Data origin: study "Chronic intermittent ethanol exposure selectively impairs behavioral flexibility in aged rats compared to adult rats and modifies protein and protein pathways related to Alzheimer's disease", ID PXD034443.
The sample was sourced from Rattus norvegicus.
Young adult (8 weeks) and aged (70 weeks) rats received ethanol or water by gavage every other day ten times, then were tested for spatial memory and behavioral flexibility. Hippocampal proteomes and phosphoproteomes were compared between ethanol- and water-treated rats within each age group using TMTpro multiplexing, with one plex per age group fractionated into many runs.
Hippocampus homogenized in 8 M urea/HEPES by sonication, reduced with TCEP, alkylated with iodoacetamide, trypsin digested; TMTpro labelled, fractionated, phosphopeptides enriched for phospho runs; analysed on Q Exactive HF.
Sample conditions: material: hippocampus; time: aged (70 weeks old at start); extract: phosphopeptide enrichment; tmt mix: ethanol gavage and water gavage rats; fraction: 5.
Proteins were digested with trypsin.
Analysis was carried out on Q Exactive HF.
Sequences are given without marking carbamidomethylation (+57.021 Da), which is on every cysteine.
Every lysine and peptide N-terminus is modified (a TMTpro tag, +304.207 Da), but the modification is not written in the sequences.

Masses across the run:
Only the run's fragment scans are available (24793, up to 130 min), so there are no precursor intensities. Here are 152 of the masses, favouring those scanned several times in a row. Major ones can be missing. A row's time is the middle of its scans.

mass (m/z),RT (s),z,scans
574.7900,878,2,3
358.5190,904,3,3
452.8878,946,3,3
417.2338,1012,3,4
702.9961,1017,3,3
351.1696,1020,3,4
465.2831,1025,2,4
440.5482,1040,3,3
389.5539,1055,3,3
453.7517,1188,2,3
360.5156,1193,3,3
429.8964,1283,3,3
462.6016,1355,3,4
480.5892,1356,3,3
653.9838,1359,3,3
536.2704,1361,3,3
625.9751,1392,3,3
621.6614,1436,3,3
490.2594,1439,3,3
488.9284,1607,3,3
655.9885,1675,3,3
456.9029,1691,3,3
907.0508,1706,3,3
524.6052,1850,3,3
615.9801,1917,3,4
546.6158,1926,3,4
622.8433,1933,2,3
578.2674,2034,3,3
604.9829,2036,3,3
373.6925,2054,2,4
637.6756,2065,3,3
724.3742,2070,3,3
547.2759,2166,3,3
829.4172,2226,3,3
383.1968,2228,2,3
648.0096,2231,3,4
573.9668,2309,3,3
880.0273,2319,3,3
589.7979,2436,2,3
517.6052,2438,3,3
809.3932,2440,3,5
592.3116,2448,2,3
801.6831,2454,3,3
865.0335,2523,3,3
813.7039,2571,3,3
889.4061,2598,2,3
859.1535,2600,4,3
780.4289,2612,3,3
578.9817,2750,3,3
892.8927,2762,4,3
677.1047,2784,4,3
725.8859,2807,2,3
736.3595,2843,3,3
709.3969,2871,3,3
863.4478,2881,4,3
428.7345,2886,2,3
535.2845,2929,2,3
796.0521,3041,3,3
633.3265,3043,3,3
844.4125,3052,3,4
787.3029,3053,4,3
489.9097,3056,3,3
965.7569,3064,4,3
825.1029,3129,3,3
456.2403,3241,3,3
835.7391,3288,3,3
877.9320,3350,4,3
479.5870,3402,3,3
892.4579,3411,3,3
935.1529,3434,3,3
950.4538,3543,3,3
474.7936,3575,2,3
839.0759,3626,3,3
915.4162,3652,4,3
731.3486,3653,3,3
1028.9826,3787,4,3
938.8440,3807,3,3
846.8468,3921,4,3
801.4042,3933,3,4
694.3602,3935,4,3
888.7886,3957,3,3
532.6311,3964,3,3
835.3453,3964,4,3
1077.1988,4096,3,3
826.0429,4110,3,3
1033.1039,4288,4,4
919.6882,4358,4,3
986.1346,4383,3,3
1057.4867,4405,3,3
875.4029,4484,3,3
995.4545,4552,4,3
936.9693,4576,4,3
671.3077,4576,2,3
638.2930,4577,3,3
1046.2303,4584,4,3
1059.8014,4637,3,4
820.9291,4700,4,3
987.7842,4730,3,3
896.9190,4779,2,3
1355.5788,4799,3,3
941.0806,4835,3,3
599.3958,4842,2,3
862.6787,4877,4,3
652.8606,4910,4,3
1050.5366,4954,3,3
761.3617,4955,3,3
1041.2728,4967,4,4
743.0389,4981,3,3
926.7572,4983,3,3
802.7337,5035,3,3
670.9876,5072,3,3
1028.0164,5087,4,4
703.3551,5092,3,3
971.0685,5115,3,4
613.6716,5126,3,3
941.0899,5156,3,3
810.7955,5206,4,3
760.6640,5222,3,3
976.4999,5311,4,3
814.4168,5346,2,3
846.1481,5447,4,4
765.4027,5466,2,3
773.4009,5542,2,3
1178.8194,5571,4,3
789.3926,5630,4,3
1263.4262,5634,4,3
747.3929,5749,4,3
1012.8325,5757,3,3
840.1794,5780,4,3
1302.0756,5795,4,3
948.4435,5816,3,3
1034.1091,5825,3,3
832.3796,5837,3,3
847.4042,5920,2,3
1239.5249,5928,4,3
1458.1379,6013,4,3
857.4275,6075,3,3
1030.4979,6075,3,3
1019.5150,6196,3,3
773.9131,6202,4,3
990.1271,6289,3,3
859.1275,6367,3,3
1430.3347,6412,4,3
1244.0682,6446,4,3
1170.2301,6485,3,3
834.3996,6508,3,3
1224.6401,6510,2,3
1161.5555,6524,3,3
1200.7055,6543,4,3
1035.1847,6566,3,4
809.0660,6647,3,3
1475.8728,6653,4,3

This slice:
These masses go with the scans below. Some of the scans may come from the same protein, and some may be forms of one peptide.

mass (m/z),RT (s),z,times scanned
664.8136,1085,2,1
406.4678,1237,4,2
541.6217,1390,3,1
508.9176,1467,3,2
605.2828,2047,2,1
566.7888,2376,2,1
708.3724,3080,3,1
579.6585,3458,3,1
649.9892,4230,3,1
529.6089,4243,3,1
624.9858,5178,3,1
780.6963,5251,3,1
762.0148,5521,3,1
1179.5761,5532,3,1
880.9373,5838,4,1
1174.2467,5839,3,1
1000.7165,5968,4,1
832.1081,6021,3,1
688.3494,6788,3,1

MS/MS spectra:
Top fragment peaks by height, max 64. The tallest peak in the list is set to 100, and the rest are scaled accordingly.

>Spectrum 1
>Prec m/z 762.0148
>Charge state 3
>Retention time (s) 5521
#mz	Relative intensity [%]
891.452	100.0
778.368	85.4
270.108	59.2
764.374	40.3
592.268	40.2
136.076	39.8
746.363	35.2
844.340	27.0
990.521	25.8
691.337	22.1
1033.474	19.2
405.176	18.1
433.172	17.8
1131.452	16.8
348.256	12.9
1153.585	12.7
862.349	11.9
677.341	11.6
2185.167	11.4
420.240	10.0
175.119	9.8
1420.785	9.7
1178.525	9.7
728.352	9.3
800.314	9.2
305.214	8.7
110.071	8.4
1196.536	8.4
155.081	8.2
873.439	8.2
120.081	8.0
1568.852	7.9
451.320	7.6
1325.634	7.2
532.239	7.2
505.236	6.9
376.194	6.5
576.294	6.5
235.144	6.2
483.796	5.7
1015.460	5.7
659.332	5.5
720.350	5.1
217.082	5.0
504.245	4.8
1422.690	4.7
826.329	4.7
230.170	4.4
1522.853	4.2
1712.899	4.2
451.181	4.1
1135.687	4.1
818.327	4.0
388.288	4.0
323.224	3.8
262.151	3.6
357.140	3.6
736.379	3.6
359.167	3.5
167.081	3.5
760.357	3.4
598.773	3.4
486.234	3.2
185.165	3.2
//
Leading candidate: DSS(ph)TSPGDYVLSVSENSR, probability 40%; DS(ph)STSPGDYVLSVSENSR, probability 35%; DSSTS(ph)PGDYVLSVSENSR, probability 20%
These differ only in where the modification sits.
Fragment matches (first sequence): 136.076: imm(Y) | 155.081: int PG | 175.119: y1 | 217.082: int SE | 262.151: y2 | 270.108: int PGD | 305.214: intact tag | 357.140: int SPGD | 359.167: y3-NH3 | 376.194: y3 | 420.240: b1 | 433.172: int PGDY | 505.236: y4 | 532.239: int PGDYV | 576.294: b3-H3PO4 | 592.268: y5 | 677.341: b4-H3PO4 | 691.337: y6 | 746.363: y14-H2O++ | 760.357: y7-H2O | 764.374: b5-H3PO4 | 778.368: y7 | 844.340: b5-H2O | 862.349: b5 | 873.439: y8-H2O | 891.452: y8 | 990.521: y9 | 1033.474: b8-H3PO4 | 1131.452: b8 | 1153.585: y10 | 1196.536: b9-H3PO4 | 1325.634: y12 | 1422.690: y13

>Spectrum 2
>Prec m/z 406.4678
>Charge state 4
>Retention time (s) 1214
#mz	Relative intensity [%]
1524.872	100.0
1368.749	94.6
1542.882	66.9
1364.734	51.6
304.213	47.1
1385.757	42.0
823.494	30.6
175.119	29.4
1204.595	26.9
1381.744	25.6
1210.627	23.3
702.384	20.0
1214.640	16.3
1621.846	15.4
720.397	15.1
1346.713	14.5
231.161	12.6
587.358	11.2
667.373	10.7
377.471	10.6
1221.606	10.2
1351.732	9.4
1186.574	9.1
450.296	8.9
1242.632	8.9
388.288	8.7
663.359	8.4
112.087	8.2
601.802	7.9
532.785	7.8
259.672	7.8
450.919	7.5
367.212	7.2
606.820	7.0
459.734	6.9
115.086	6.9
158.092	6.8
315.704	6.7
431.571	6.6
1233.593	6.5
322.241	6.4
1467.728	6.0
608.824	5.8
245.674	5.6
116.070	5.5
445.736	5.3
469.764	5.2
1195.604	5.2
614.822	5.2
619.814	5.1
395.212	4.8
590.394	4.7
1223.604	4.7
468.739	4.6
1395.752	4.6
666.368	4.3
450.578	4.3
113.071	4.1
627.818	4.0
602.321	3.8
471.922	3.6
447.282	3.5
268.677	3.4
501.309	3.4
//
Leading candidate: RGS(ph)DSEKR, probability 98%
Fragment matches: 112.087: imm(R-NH3) | 158.092: y1-NH3 | 175.119: y1 | 231.161: b1++ | 259.672: b2++ | 304.213: y2++ | 395.212: b5-H3PO4++ | 459.734: b6-H3PO4++ | 469.764: y5++ | 501.309: b2-NH3 | 532.785: y7-H3PO4++ | 587.358: b3-H3PO4 | 590.394: y2-NH3 | 702.384: b4-H3PO4 | 823.494: y4

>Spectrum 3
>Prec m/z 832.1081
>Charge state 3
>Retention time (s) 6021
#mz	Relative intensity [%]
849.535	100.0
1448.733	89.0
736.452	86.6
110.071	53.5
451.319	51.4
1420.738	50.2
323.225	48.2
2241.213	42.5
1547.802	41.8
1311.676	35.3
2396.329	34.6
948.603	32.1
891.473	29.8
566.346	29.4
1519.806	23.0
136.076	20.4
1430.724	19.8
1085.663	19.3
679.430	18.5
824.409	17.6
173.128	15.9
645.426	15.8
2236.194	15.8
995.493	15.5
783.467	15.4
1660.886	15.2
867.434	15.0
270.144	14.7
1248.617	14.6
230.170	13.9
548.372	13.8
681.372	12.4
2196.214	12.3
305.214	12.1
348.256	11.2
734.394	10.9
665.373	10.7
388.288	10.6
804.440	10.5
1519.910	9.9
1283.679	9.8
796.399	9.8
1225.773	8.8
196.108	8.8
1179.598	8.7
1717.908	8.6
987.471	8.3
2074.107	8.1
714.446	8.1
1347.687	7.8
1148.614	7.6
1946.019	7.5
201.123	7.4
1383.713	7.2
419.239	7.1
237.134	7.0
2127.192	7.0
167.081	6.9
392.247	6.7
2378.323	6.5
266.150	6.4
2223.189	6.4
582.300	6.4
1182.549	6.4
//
Leading candidate: SLS(ph)TSGESLYHVLGLDK, probability 40%; SLST(ph)SGESLYHVLGLDK, probability 20%; SLSTS(ph)GESLYHVLGLDK, probability 20%; SLSTSGES(ph)LYHVLGLDK, probability 15%
These differ only in where the modification sits.
Fragment matches (first sequence): 110.071: imm(H) | 136.076: imm(Y) | 173.128: int SL-CO | 201.123: int SL | 237.134: int HV | 305.214: intact tag | 392.247: b1 | 451.319: y1 | 566.346: y2 | 679.430: y3 | 736.452: y4 | 849.535: y5 | 948.603: y6 | 995.493: y15++ | 1085.663: y7 | 1148.614: b9-H3PO4 | 1311.676: b10-H3PO4 | 1448.733: b11-H3PO4 | 1547.802: b12-H3PO4 | 1660.886: b13-H3PO4 | 1717.908: b14-H3PO4 | 1946.019: b16-H3PO4

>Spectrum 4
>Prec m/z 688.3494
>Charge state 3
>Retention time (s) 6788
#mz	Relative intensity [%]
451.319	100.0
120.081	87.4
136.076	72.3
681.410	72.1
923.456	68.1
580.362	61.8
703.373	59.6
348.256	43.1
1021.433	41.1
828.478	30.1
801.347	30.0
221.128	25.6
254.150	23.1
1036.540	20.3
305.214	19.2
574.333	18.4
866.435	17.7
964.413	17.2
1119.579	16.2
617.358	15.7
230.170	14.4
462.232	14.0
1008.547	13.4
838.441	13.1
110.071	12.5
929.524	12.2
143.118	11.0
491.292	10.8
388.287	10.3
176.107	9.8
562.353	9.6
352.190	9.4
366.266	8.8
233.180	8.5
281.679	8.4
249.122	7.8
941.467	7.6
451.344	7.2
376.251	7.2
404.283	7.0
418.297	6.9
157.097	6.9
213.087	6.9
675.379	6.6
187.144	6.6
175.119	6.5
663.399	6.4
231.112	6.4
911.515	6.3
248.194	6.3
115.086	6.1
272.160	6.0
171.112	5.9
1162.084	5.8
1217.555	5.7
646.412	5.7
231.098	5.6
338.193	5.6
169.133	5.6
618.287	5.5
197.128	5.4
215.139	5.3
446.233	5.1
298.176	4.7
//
Leading candidate: WT(ph)EYGLTFTEK, probability 99%
Fragment matches: 120.081: imm(F) | 136.076: imm(Y) | 143.118: int GL-CO | 171.112: int GL | 187.144: int LT-CO | 197.128: int LT-H2O | 213.087: int TE-H2O | 215.139: int LT | 221.128: int TF-CO | 231.098: int TE | 231.112: int TF-H2O | 249.122: int TF | 254.150: int GLT-H2O | 272.160: int GLT | 281.679: y2-H2O++ | 305.214: intact tag | 451.319: y1 | 491.292: b1 | 562.353: y2-H2O | 574.333: b2-H3PO4 | 580.362: y2 | 663.399: y3-H2O | 681.410: y3 | 703.373: b3-H3PO4 | 801.347: b3 | 828.478: y4 | 866.435: b4-H3PO4 | 911.515: y5-H2O | 923.456: b5-H3PO4 | 929.524: y5 | 964.413: b4 | 1021.433: b5 | 1036.540: b6-H3PO4 | 1217.555: b7-H2O

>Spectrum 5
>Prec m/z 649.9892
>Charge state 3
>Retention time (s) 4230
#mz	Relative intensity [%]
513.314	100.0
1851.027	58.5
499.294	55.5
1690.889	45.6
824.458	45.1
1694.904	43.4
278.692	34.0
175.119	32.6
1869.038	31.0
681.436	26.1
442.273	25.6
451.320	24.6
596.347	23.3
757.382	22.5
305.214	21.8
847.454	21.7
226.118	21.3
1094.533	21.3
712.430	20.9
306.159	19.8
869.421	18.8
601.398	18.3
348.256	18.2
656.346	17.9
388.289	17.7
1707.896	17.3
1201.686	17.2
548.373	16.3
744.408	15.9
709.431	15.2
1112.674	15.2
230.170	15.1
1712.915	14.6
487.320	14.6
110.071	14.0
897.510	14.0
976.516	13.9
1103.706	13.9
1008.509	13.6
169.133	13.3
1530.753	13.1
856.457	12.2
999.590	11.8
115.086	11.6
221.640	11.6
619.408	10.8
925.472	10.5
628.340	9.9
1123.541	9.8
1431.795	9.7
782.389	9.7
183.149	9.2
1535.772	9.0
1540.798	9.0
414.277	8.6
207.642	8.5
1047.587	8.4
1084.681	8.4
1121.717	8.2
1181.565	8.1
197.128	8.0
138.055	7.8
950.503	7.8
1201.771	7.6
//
Leading candidate: HGPLDTS(ph)VEDPQLR, probability 95%; HGPLDT(ph)SVEDPQLR, probability 5%
These differ only in where the modification sits.
Fragment matches (first sequence): 110.071: imm(H) | 175.119: y1 | 221.640: b1++ | 305.214: intact tag | 306.159: y5-NH3++ | 414.277: a1 | 442.273: b1 | 499.294: b2 | 513.314: y4 | 596.347: b3 | 628.340: y5 | 681.436: a4 | 709.431: b4 | 757.382: y6 | 824.458: b5 | 856.457: y7 | 925.472: y8-H3PO4

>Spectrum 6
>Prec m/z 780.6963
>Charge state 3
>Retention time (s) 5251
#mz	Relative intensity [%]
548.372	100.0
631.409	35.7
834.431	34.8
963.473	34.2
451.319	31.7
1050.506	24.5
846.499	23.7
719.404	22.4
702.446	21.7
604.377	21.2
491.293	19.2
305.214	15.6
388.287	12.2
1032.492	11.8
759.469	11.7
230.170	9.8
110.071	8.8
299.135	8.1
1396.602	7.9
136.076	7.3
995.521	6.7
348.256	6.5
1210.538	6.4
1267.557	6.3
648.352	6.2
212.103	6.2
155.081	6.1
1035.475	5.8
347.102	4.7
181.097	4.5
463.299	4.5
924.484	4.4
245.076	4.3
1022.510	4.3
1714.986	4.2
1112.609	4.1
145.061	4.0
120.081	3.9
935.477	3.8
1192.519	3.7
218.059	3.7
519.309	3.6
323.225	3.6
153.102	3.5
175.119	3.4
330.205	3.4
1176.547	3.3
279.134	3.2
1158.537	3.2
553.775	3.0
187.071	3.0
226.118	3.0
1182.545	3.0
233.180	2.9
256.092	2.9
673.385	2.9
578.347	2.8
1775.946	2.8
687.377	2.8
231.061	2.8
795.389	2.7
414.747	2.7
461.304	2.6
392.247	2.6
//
Leading candidate: WIDDESCGESGAT(ph)PK, probability 99%
Fragment matches: 145.061: int SG | 187.071: int GE | 218.059: int CG | 231.061: int DD | 245.076: int DE | 305.214: intact tag | 347.102: int CGE | 451.319: y1 | 463.299: a1 | 491.293: b1 | 548.372: y2 | 604.377: b2 | 631.409: y3-H3PO4 | 702.446: y4-H3PO4 | 719.404: b3 | 759.469: y5-H3PO4 | 834.431: b4 | 846.499: y6-H3PO4 | 935.477: a5 | 963.473: b5 | 1022.510: a6 | 1032.492: b6-H2O | 1050.506: b6 | 1182.545: a7 | 1192.519: b7-H2O | 1210.538: b7 | 1267.557: b8 | 1396.602: b9

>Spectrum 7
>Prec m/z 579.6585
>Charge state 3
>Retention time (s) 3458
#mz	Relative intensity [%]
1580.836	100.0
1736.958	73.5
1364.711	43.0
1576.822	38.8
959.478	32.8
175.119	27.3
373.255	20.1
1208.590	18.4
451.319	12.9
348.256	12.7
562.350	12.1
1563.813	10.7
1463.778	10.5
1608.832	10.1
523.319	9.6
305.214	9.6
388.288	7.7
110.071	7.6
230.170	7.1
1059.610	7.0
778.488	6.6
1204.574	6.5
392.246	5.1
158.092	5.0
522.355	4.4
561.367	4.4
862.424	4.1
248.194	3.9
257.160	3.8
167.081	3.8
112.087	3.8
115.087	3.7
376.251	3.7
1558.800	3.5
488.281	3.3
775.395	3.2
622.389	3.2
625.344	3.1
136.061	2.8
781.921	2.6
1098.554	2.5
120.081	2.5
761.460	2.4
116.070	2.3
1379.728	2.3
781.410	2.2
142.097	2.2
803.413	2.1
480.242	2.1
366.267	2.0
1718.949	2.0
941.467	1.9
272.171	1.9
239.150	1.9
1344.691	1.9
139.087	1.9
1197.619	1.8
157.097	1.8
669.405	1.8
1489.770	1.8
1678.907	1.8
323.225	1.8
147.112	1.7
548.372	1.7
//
Leading candidate: AFVRPSGTEDVVR, probability 99%
Fragment matches: 112.087: imm(R-NH3) | 120.081: imm(F) | 158.092: y1-NH3 | 175.119: y1 | 257.160: y2-NH3 | 305.214: intact tag | 348.256: a1 | 373.255: y3 | 376.251: b1 | 480.242: y9++ | 488.281: y4 | 523.319: b2 | 622.389: b3 | 625.344: b9++ | 761.460: b4-NH3 | 775.395: y7 | 778.488: b4 | 781.921: b12++ | 862.424: y8 | 941.467: y9-H2O | 959.478: y9 | 1098.554: y10-NH3 | 1197.619: y11-NH3 | 1344.691: y12-NH3 | 1364.711: b10 | 1463.778: b11 | 1736.958: precursor

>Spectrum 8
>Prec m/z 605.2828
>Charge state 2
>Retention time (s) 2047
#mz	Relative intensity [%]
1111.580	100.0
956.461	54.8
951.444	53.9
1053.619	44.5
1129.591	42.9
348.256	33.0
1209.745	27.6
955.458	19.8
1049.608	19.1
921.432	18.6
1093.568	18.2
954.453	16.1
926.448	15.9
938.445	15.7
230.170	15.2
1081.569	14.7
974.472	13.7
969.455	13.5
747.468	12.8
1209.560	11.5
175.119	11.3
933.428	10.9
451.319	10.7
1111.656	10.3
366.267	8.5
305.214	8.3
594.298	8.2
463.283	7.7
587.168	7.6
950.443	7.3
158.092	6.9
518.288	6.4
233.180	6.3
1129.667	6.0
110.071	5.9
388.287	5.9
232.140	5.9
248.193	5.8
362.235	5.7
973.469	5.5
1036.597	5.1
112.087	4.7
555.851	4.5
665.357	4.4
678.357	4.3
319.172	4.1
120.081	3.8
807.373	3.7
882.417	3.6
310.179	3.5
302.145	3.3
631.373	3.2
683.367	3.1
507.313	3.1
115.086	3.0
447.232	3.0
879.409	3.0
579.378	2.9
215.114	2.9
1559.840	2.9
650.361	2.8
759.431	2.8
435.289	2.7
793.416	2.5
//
Leading candidate: GSS(ph)FQSGR, probability 60%; GS(ph)SFQSGR, probability 25%
These differ only in where the modification sits.
Fragment matches (first sequence): 112.087: imm(R-NH3) | 120.081: imm(F) | 158.092: y1-NH3 | 175.119: y1 | 215.114: y2-NH3 | 232.140: y2 | 302.145: y3-NH3 | 305.214: intact tag | 319.172: y3 | 362.235: b1 | 447.232: y4 | 518.288: b3-H3PO4 | 594.298: y5 | 665.357: b4-H3PO4 | 793.416: b5-H3PO4 | 1209.560: precursor

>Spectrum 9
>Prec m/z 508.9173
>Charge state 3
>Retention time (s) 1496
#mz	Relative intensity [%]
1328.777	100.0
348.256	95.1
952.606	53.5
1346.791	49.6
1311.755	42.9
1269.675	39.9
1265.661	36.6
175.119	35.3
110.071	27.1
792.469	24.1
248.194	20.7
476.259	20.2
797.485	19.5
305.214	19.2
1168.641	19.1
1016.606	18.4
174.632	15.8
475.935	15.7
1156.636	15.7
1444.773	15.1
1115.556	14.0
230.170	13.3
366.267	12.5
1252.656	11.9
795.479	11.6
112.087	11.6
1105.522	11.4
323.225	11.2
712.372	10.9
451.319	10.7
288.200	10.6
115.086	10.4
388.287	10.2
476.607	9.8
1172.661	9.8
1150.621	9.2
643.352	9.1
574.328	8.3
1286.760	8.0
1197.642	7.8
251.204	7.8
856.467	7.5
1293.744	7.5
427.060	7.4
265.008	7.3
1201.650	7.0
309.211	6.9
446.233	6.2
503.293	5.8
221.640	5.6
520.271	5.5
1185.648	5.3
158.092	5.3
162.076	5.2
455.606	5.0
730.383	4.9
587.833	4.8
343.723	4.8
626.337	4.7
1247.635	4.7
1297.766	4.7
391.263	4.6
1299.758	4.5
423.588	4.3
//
Leading candidate: RRS(ph)S(ph)AASLGR, probability 90%
Fragment matches: 112.087: imm(R-NH3) | 158.092: y1-NH3 | 175.119: y1 | 305.214: intact tag | 309.211: b2++ | 343.723: b3-H3PO4++ | 476.259: precursor-H3PO4+++ | 503.293: y5 | 574.328: y6 | 643.352: y7-H3PO4 | 1252.656: b9-H3PO4

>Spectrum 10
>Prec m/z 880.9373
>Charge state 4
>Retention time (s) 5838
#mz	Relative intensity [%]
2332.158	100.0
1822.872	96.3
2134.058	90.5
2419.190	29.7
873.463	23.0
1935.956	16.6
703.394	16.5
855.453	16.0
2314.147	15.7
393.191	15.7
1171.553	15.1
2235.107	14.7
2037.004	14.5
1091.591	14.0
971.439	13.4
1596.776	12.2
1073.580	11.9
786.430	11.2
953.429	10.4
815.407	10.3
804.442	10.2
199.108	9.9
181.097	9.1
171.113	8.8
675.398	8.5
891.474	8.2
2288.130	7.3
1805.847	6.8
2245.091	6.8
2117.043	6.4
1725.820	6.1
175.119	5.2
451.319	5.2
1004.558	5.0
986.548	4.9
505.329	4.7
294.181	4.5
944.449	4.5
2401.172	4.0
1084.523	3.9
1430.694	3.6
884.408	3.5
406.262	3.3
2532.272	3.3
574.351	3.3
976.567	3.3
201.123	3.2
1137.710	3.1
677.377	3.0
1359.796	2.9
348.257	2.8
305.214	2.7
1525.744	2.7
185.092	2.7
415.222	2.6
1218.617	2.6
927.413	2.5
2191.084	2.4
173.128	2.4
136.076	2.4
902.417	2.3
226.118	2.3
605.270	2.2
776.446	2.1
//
Leading candidate: TVS(ph)ETSLSPTPTLPEAAQRPEEPLPDSMR, probability 98%
Fragment matches: 171.113: int PT-CO | 173.128: int SL-CO | 175.119: y1 | 181.097: int PT-H2O | 185.092: int SP | 199.108: int PT | 201.123: int SL | 305.214: intact tag | 393.191: y3 | 406.262: b1 | 505.329: b2 | 574.351: b3-H3PO4 | 605.270: y5 | 703.394: b4-H3PO4 | 804.442: b5-H3PO4 | 815.407: y7 | 884.408: b5-H2O | 891.474: b6-H3PO4 | 902.417: b5 | 944.449: y8 | 971.439: b6-H2O | 1004.558: b7-H3PO4 | 1084.523: b7-H2O | 1091.591: b8-H3PO4 | 1171.553: b8-H2O | 1525.744: y13 | 1596.776: y14 | 1725.820: y15 | 1805.847: y16-NH3 | 1822.872: y16 | 1935.956: y17 | 2037.004: y18 | 2117.043: y19-NH3 | 2134.058: y19 | 2235.107: y20 | 2314.147: y21-H2O | 2332.158: y21 | 2401.172: y22-H2O | 2419.190: y22 | 2532.272: y23

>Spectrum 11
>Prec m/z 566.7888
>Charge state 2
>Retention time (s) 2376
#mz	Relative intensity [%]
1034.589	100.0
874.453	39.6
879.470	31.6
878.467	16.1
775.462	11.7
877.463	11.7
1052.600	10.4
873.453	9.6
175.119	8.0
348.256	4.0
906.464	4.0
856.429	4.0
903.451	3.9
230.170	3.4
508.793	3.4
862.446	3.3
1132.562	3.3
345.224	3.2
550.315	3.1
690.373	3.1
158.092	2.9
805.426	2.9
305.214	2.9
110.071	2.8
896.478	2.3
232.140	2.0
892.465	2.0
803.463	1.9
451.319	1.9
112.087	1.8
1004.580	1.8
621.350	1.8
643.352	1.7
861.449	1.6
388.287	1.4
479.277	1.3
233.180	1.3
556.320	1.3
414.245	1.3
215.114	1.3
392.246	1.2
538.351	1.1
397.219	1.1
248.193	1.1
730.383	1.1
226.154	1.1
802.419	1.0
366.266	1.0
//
Leading candidate: SSAAS(ph)LGR, probability 90%
Fragment matches: 112.087: imm(R-NH3) | 158.092: y1-NH3 | 175.119: y1 | 215.114: y2-NH3 | 232.140: y2 | 305.214: intact tag | 345.224: y3 | 392.246: b1 | 414.245: y4-H3PO4 | 479.277: b2 | 550.315: b3 | 556.320: y6-H3PO4 | 621.350: b4 | 643.352: y7-H3PO4 | 690.373: b5-H3PO4 | 803.463: b6-H3PO4 | 1132.562: precursor

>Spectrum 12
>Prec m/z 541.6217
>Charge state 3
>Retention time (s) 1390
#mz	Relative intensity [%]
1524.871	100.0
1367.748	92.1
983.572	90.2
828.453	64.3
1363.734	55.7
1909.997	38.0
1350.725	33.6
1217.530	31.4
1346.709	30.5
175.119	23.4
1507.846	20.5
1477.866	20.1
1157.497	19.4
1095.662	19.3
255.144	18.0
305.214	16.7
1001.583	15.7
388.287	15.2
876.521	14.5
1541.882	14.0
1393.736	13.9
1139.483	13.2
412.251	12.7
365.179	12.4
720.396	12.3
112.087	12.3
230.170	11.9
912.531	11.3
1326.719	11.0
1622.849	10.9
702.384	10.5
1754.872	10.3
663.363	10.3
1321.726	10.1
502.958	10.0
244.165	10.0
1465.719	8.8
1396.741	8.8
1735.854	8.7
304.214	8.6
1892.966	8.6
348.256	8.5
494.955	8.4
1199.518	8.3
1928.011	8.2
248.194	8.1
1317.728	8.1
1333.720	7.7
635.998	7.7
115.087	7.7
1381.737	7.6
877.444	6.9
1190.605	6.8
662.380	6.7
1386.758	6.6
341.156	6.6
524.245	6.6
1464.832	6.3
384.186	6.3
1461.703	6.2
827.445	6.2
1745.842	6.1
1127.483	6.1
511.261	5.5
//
Leading candidate: RGSDS(ph)EKR, probability 55%; RGS(ph)DSEKR, probability 30%
These differ only in where the modification sits.
Fragment matches (first sequence): 112.087: imm(R-NH3) | 175.119: y1 | 304.214: y2++ | 305.214: intact tag | 702.384: b4-H2O | 720.396: b4 | 1622.849: precursor

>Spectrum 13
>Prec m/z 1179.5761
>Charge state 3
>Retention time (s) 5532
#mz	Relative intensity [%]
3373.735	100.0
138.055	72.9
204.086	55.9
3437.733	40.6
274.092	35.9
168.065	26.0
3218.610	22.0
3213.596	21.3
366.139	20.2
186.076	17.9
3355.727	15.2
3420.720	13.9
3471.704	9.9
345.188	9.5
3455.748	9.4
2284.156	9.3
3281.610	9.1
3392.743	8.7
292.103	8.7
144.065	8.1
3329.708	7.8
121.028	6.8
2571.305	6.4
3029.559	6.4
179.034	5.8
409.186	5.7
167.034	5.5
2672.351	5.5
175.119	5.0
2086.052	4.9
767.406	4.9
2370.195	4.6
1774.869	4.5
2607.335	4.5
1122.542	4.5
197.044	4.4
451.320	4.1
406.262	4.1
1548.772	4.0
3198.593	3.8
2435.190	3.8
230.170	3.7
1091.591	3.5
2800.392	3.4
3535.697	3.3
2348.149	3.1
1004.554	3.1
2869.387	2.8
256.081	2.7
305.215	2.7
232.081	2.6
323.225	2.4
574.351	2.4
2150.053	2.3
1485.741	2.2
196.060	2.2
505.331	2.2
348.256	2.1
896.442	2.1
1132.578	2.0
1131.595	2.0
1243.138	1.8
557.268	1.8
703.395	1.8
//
Leading candidate: TVS(ph)ETSLSPTPTLPEAAQRPEEPLPDSM(ox)R, probability 40%; TVSETS(ph)LSPTPTLPEAAQRPEEPLPDSM(ox)R, probability 15%; TVSET(ph)SLSPTPTLPEAAQRPEEPLPDSM(ox)R, probability 15%; TVSETSLS(ph)PTPTLPEAAQRPEEPLPDSM(ox)R, probability 15%
These differ only in where the modification sits.
Fragment matches (first sequence): 175.119: y1 | 305.215: intact tag | 345.188: y3-CH4SO | 406.262: b1 | 409.186: y3 | 505.331: b2 | 557.268: y5-CH4SO | 574.351: b3-H3PO4 | 703.395: b4-H3PO4 | 767.406: y7-CH4SO | 896.442: y8-CH4SO | 1004.554: b7-H3PO4 | 1091.591: b8-H3PO4 | 1122.542: y10-CH4SO | 1548.772: y14-CH4SO | 1774.869: y16-CH4SO | 2086.052: y19-CH4SO | 2150.053: y19 | 2284.156: y21-CH4SO | 2348.149: y21 | 2435.190: y22 | 2571.305: y24-CH4SO | 2672.351: y25-CH4SO

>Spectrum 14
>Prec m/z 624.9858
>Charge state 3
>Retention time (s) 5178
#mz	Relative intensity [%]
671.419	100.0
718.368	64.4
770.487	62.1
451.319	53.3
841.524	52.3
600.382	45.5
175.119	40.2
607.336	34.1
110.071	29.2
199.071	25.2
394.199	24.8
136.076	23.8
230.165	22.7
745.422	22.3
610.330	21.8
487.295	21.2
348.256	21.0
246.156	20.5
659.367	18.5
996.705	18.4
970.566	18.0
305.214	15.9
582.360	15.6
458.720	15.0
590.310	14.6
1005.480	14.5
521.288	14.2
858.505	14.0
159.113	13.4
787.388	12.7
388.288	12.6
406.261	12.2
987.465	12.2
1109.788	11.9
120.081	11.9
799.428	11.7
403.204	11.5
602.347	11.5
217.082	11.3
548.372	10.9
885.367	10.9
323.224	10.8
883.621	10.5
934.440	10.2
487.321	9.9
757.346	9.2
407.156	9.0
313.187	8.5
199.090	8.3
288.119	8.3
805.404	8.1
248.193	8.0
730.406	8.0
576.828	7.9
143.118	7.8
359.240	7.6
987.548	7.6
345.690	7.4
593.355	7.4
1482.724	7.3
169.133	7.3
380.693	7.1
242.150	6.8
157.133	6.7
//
Leading candidate: TDS(ph)QSEAVAIQAIR, probability 95%
Fragment matches: 175.119: y1 | 199.071: int SE-H2O | 217.082: int SE | 242.150: int IQ | 288.119: int SEA | 305.214: intact tag | 313.187: int AIQ | 359.240: y3 | 406.261: b1 | 487.295: y4 | 521.288: b2 | 590.310: b3-H3PO4 | 600.382: y5 | 671.419: y6 | 718.368: b4-H3PO4 | 770.487: y7 | 805.404: b5-H3PO4 | 841.524: y8 | 885.367: b5-H2O | 934.440: b6-H3PO4 | 970.566: y9 | 1005.480: b7-H3PO4

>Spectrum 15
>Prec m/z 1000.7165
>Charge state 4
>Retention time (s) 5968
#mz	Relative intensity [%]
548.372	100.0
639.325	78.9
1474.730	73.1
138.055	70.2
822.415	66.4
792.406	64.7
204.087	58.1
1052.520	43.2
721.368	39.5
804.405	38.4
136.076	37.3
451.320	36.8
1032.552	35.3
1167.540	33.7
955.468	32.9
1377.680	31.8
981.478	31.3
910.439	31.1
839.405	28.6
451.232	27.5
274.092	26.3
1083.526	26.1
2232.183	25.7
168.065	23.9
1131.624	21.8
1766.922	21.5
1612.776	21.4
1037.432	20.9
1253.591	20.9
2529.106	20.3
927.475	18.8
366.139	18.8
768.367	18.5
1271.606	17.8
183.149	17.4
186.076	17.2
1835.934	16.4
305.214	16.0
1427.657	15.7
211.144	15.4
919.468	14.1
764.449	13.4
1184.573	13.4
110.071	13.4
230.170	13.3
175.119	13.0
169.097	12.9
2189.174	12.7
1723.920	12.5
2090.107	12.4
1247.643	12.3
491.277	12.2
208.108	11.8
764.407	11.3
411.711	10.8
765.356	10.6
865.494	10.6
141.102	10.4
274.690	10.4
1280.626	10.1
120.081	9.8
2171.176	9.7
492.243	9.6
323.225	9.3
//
Leading candidate: EATDTPIVIQPASATETTQLTADS(ph)HPSYHTDGFN, probability 15%; EATDTPIVIQPAS(ph)ATETTQLTADSHPSYHTDGFN, probability 15%; EATDTPIVIQPASAT(ph)ETTQLTADSHPSYHTDGFN, probability 5%; EATDTPIVIQPASATET(ph)TQLTADSHPSYHTDGFN, probability 5%
These differ only in where the modification sits.
Fragment matches (first sequence): 110.071: imm(H) | 120.081: imm(F) | 136.076: imm(Y) | 305.214: intact tag | 721.368: b4 | 804.405: b5-H2O | 822.415: b5 | 919.468: b6 | 1032.552: b7 | 1037.432: y9 | 1131.624: b8

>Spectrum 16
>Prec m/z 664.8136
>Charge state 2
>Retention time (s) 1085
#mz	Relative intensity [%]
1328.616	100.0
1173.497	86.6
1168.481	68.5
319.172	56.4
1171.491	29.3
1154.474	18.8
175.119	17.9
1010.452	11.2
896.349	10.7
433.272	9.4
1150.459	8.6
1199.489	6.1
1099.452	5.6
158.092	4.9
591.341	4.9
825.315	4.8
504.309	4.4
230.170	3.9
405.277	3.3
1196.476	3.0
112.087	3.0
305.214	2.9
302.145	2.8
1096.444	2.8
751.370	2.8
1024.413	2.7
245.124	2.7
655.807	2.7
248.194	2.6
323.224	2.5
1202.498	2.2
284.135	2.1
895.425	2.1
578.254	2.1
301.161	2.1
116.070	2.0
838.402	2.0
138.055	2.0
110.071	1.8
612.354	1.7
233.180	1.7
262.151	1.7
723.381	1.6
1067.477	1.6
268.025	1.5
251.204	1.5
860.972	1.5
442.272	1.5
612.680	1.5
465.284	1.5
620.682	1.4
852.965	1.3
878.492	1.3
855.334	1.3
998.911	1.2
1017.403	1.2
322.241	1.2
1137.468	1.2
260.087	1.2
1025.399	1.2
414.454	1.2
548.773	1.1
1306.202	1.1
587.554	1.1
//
Leading candidate: QASCSGDGSR, probability 99%
Fragment matches: 112.087: imm(R-NH3) | 158.092: y1-NH3 | 175.119: y1 | 245.124: y2-NH3 | 260.087: int SGD | 262.151: y2 | 301.161: y3-H2O | 302.145: y3-NH3 | 305.214: intact tag | 319.172: y3 | 405.277: a1 | 433.272: b1 | 504.309: b2 | 578.254: y6 | 591.341: b3 | 655.807: precursor-H2O++ | 723.381: a4 | 751.370: b4 | 825.315: y8 | 838.402: b5 | 895.425: b6 | 896.349: y9 | 1010.452: b7 | 1067.477: b8 | 1328.616: precursor

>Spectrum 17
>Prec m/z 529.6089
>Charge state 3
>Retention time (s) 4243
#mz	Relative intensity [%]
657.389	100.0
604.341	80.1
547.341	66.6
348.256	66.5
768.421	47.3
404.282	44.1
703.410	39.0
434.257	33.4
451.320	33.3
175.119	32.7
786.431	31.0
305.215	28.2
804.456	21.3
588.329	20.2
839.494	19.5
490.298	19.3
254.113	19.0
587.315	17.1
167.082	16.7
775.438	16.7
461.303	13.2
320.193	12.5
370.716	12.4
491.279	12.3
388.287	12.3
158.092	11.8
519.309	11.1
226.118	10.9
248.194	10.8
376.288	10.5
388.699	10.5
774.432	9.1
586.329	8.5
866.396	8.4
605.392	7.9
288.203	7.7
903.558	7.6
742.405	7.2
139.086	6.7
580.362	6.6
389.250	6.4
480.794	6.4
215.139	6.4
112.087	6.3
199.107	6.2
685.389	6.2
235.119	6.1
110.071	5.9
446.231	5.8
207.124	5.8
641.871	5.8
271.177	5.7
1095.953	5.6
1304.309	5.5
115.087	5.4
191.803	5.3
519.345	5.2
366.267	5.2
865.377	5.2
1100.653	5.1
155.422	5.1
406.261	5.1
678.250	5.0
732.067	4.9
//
Leading candidate: VDS(ph)PTVNTTLR, probability 99%
Fragment matches: 112.087: imm(R-NH3) | 158.092: y1-NH3 | 175.119: y1 | 271.177: y2-NH3 | 288.203: y2 | 305.215: intact tag | 376.288: a1 | 389.250: y3 | 404.282: b1 | 490.298: y4 | 519.309: b2 | 586.329: y5-H2O | 587.315: y5-NH3 | 588.329: b3-H3PO4 | 604.341: y5 | 685.389: b4-H3PO4 | 703.410: y6 | 786.431: b5-H3PO4 | 804.456: y7 | 866.396: b5-H2O

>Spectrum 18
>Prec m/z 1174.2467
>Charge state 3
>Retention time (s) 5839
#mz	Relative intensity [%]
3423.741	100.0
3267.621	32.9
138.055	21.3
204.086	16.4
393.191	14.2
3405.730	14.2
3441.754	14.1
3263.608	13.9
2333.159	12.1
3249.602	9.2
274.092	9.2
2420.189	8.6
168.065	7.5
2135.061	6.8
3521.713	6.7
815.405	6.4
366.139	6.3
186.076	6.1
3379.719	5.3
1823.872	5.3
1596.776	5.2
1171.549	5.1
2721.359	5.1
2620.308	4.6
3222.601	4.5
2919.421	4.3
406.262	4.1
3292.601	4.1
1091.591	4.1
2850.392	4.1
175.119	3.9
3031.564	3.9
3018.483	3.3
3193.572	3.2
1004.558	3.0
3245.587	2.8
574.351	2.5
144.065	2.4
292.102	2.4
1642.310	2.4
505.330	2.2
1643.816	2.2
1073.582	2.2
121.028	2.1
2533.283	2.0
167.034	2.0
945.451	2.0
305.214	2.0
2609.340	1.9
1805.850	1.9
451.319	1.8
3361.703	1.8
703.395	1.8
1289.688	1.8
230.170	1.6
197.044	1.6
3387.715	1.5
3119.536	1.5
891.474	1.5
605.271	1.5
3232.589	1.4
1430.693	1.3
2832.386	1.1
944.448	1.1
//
Same neutral mass as scan 10, at another charge and at about the same time. Shared peaks include that scan's b1, b2, y1, y3, y5, y7, y8 and y14.
Leading candidate: TVS(ph)ETSLSPTPTLPEAAQRPEEPLPDSMR, probability 65%; TVSETS(ph)LSPTPTLPEAAQRPEEPLPDSMR, probability 15%; TVSET(ph)SLSPTPTLPEAAQRPEEPLPDSMR, probability 10%; TVSETSLS(ph)PTPTLPEAAQRPEEPLPDSMR, probability 10%
These differ only in where the modification sits.
Fragment matches (first sequence): 175.119: y1 | 305.214: intact tag | 393.191: y3 | 406.262: b1 | 505.330: b2 | 574.351: b3-H3PO4 | 605.271: y5 | 703.395: b4-H3PO4 | 815.405: y7 | 891.474: b6-H3PO4 | 944.448: y8 | 1004.558: b7-H3PO4 | 1091.591: b8-H3PO4 | 1171.549: b8-H2O | 1289.688: b10-H3PO4 | 1596.776: y14 | 1805.850: y16-NH3 | 2333.159: b19-H2O | 2832.386: y26-NH3

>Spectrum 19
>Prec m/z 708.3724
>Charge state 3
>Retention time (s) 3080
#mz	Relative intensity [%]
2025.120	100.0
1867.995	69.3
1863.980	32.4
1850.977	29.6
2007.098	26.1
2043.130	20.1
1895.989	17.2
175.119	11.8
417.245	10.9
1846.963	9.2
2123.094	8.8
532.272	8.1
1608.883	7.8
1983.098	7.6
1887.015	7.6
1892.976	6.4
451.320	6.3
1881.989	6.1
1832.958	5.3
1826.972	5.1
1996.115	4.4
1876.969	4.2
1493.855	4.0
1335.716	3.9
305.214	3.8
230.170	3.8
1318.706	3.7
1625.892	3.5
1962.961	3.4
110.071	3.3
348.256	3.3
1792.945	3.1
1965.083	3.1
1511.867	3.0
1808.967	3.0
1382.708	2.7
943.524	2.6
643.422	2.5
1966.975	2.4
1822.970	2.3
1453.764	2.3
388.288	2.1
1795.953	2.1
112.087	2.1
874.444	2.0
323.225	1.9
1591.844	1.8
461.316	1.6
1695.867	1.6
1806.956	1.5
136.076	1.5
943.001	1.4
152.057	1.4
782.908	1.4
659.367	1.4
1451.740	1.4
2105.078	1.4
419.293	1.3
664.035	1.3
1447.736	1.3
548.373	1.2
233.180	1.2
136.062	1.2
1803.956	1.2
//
Leading candidate: RLS(ph)SSEKDDLER, probability 85%; RLSSS(ph)EKDDLER, probability 5%
These differ only in where the modification sits.
Fragment matches (first sequence): 112.087: imm(R-NH3) | 175.119: y1 | 305.214: intact tag | 417.245: y3 | 461.316: b1 | 532.272: y4 | 643.422: b3-H3PO4 | 782.908: y11-H3PO4++ | 1382.708: y9 | 1451.740: y10-H3PO4 | 1493.855: b8-H3PO4 | 1591.844: b8 | 1608.883: b9-H3PO4 | 2123.094: precursor

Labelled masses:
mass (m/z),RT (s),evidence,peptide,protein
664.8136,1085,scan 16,QASCSGDGSR,Pgm3
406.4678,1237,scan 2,RGS(ph)DSEKR,Agap2
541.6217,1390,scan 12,RGSDS(ph)EKR (site uncertain),Agap2
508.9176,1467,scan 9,RRS(ph)S(ph)AASLGR,Agap2
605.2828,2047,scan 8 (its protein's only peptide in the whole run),GSS(ph)FQSGR (site uncertain),Exoc2 (rests on one peptide)
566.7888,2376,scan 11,SSAAS(ph)LGR,Agap2
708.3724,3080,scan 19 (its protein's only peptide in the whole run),RLS(ph)SSEKDDLER (site uncertain),Zzz3 (rests on one peptide)
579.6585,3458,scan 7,AFVRPSGTEDVVR,Pgm3
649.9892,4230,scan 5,HGPLDTS(ph)VEDPQLR (site uncertain),Agap2
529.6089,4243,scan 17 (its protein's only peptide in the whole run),VDS(ph)PTVNTTLR,Klc2 (rests on one peptide)
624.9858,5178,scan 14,TDS(ph)QSEAVAIQAIR,Agap2
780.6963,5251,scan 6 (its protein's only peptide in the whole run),WIDDESCGESGAT(ph)PK,Amz2 (rests on one peptide)
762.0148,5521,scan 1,DSS(ph)TSPGDYVLSVSENSR (site uncertain),Crk
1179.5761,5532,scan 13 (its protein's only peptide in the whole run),TVS(ph)ETSLSPTPTLPEAAQRPEEPLPDSM(ox)R (site uncertain),Radil (rests on one peptide)
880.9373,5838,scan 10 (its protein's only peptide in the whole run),TVS(ph)ETSLSPTPTLPEAAQRPEEPLPDSMR,Radil (rests on one peptide)
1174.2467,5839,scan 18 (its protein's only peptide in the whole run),TVS(ph)ETSLSPTPTLPEAAQRPEEPLPDSMR (site uncertain),Radil (rests on one peptide)
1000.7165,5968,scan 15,EATDTPIVIQPASATETTQLTADS(ph)HPSYHTDGFN (only a guess),"Dnajc5, if the peptide is right"
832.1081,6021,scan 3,SLS(ph)TSGESLYHVLGLDK (site uncertain),Dnajc5
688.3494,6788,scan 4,WT(ph)EYGLTFTEK,Vdac1

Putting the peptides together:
- Scans 2, 5, 9, 11, 12 and 14: 5 peptides of Arf-GAP with GTPase, ANK repeat and PH domain-containing protein 2 (Agap2, Q8CGU4). These scans cover residues 648-655, 919-932, 1073-1086 and 1169-1178 of its 1186 residues.
- Scans 7 and 16: 2 peptides of Phosphoacetylglucosamine mutase (Pgm3, A6I1U8). These scans cover residues 197-206 and 493-505 of its 552 residues.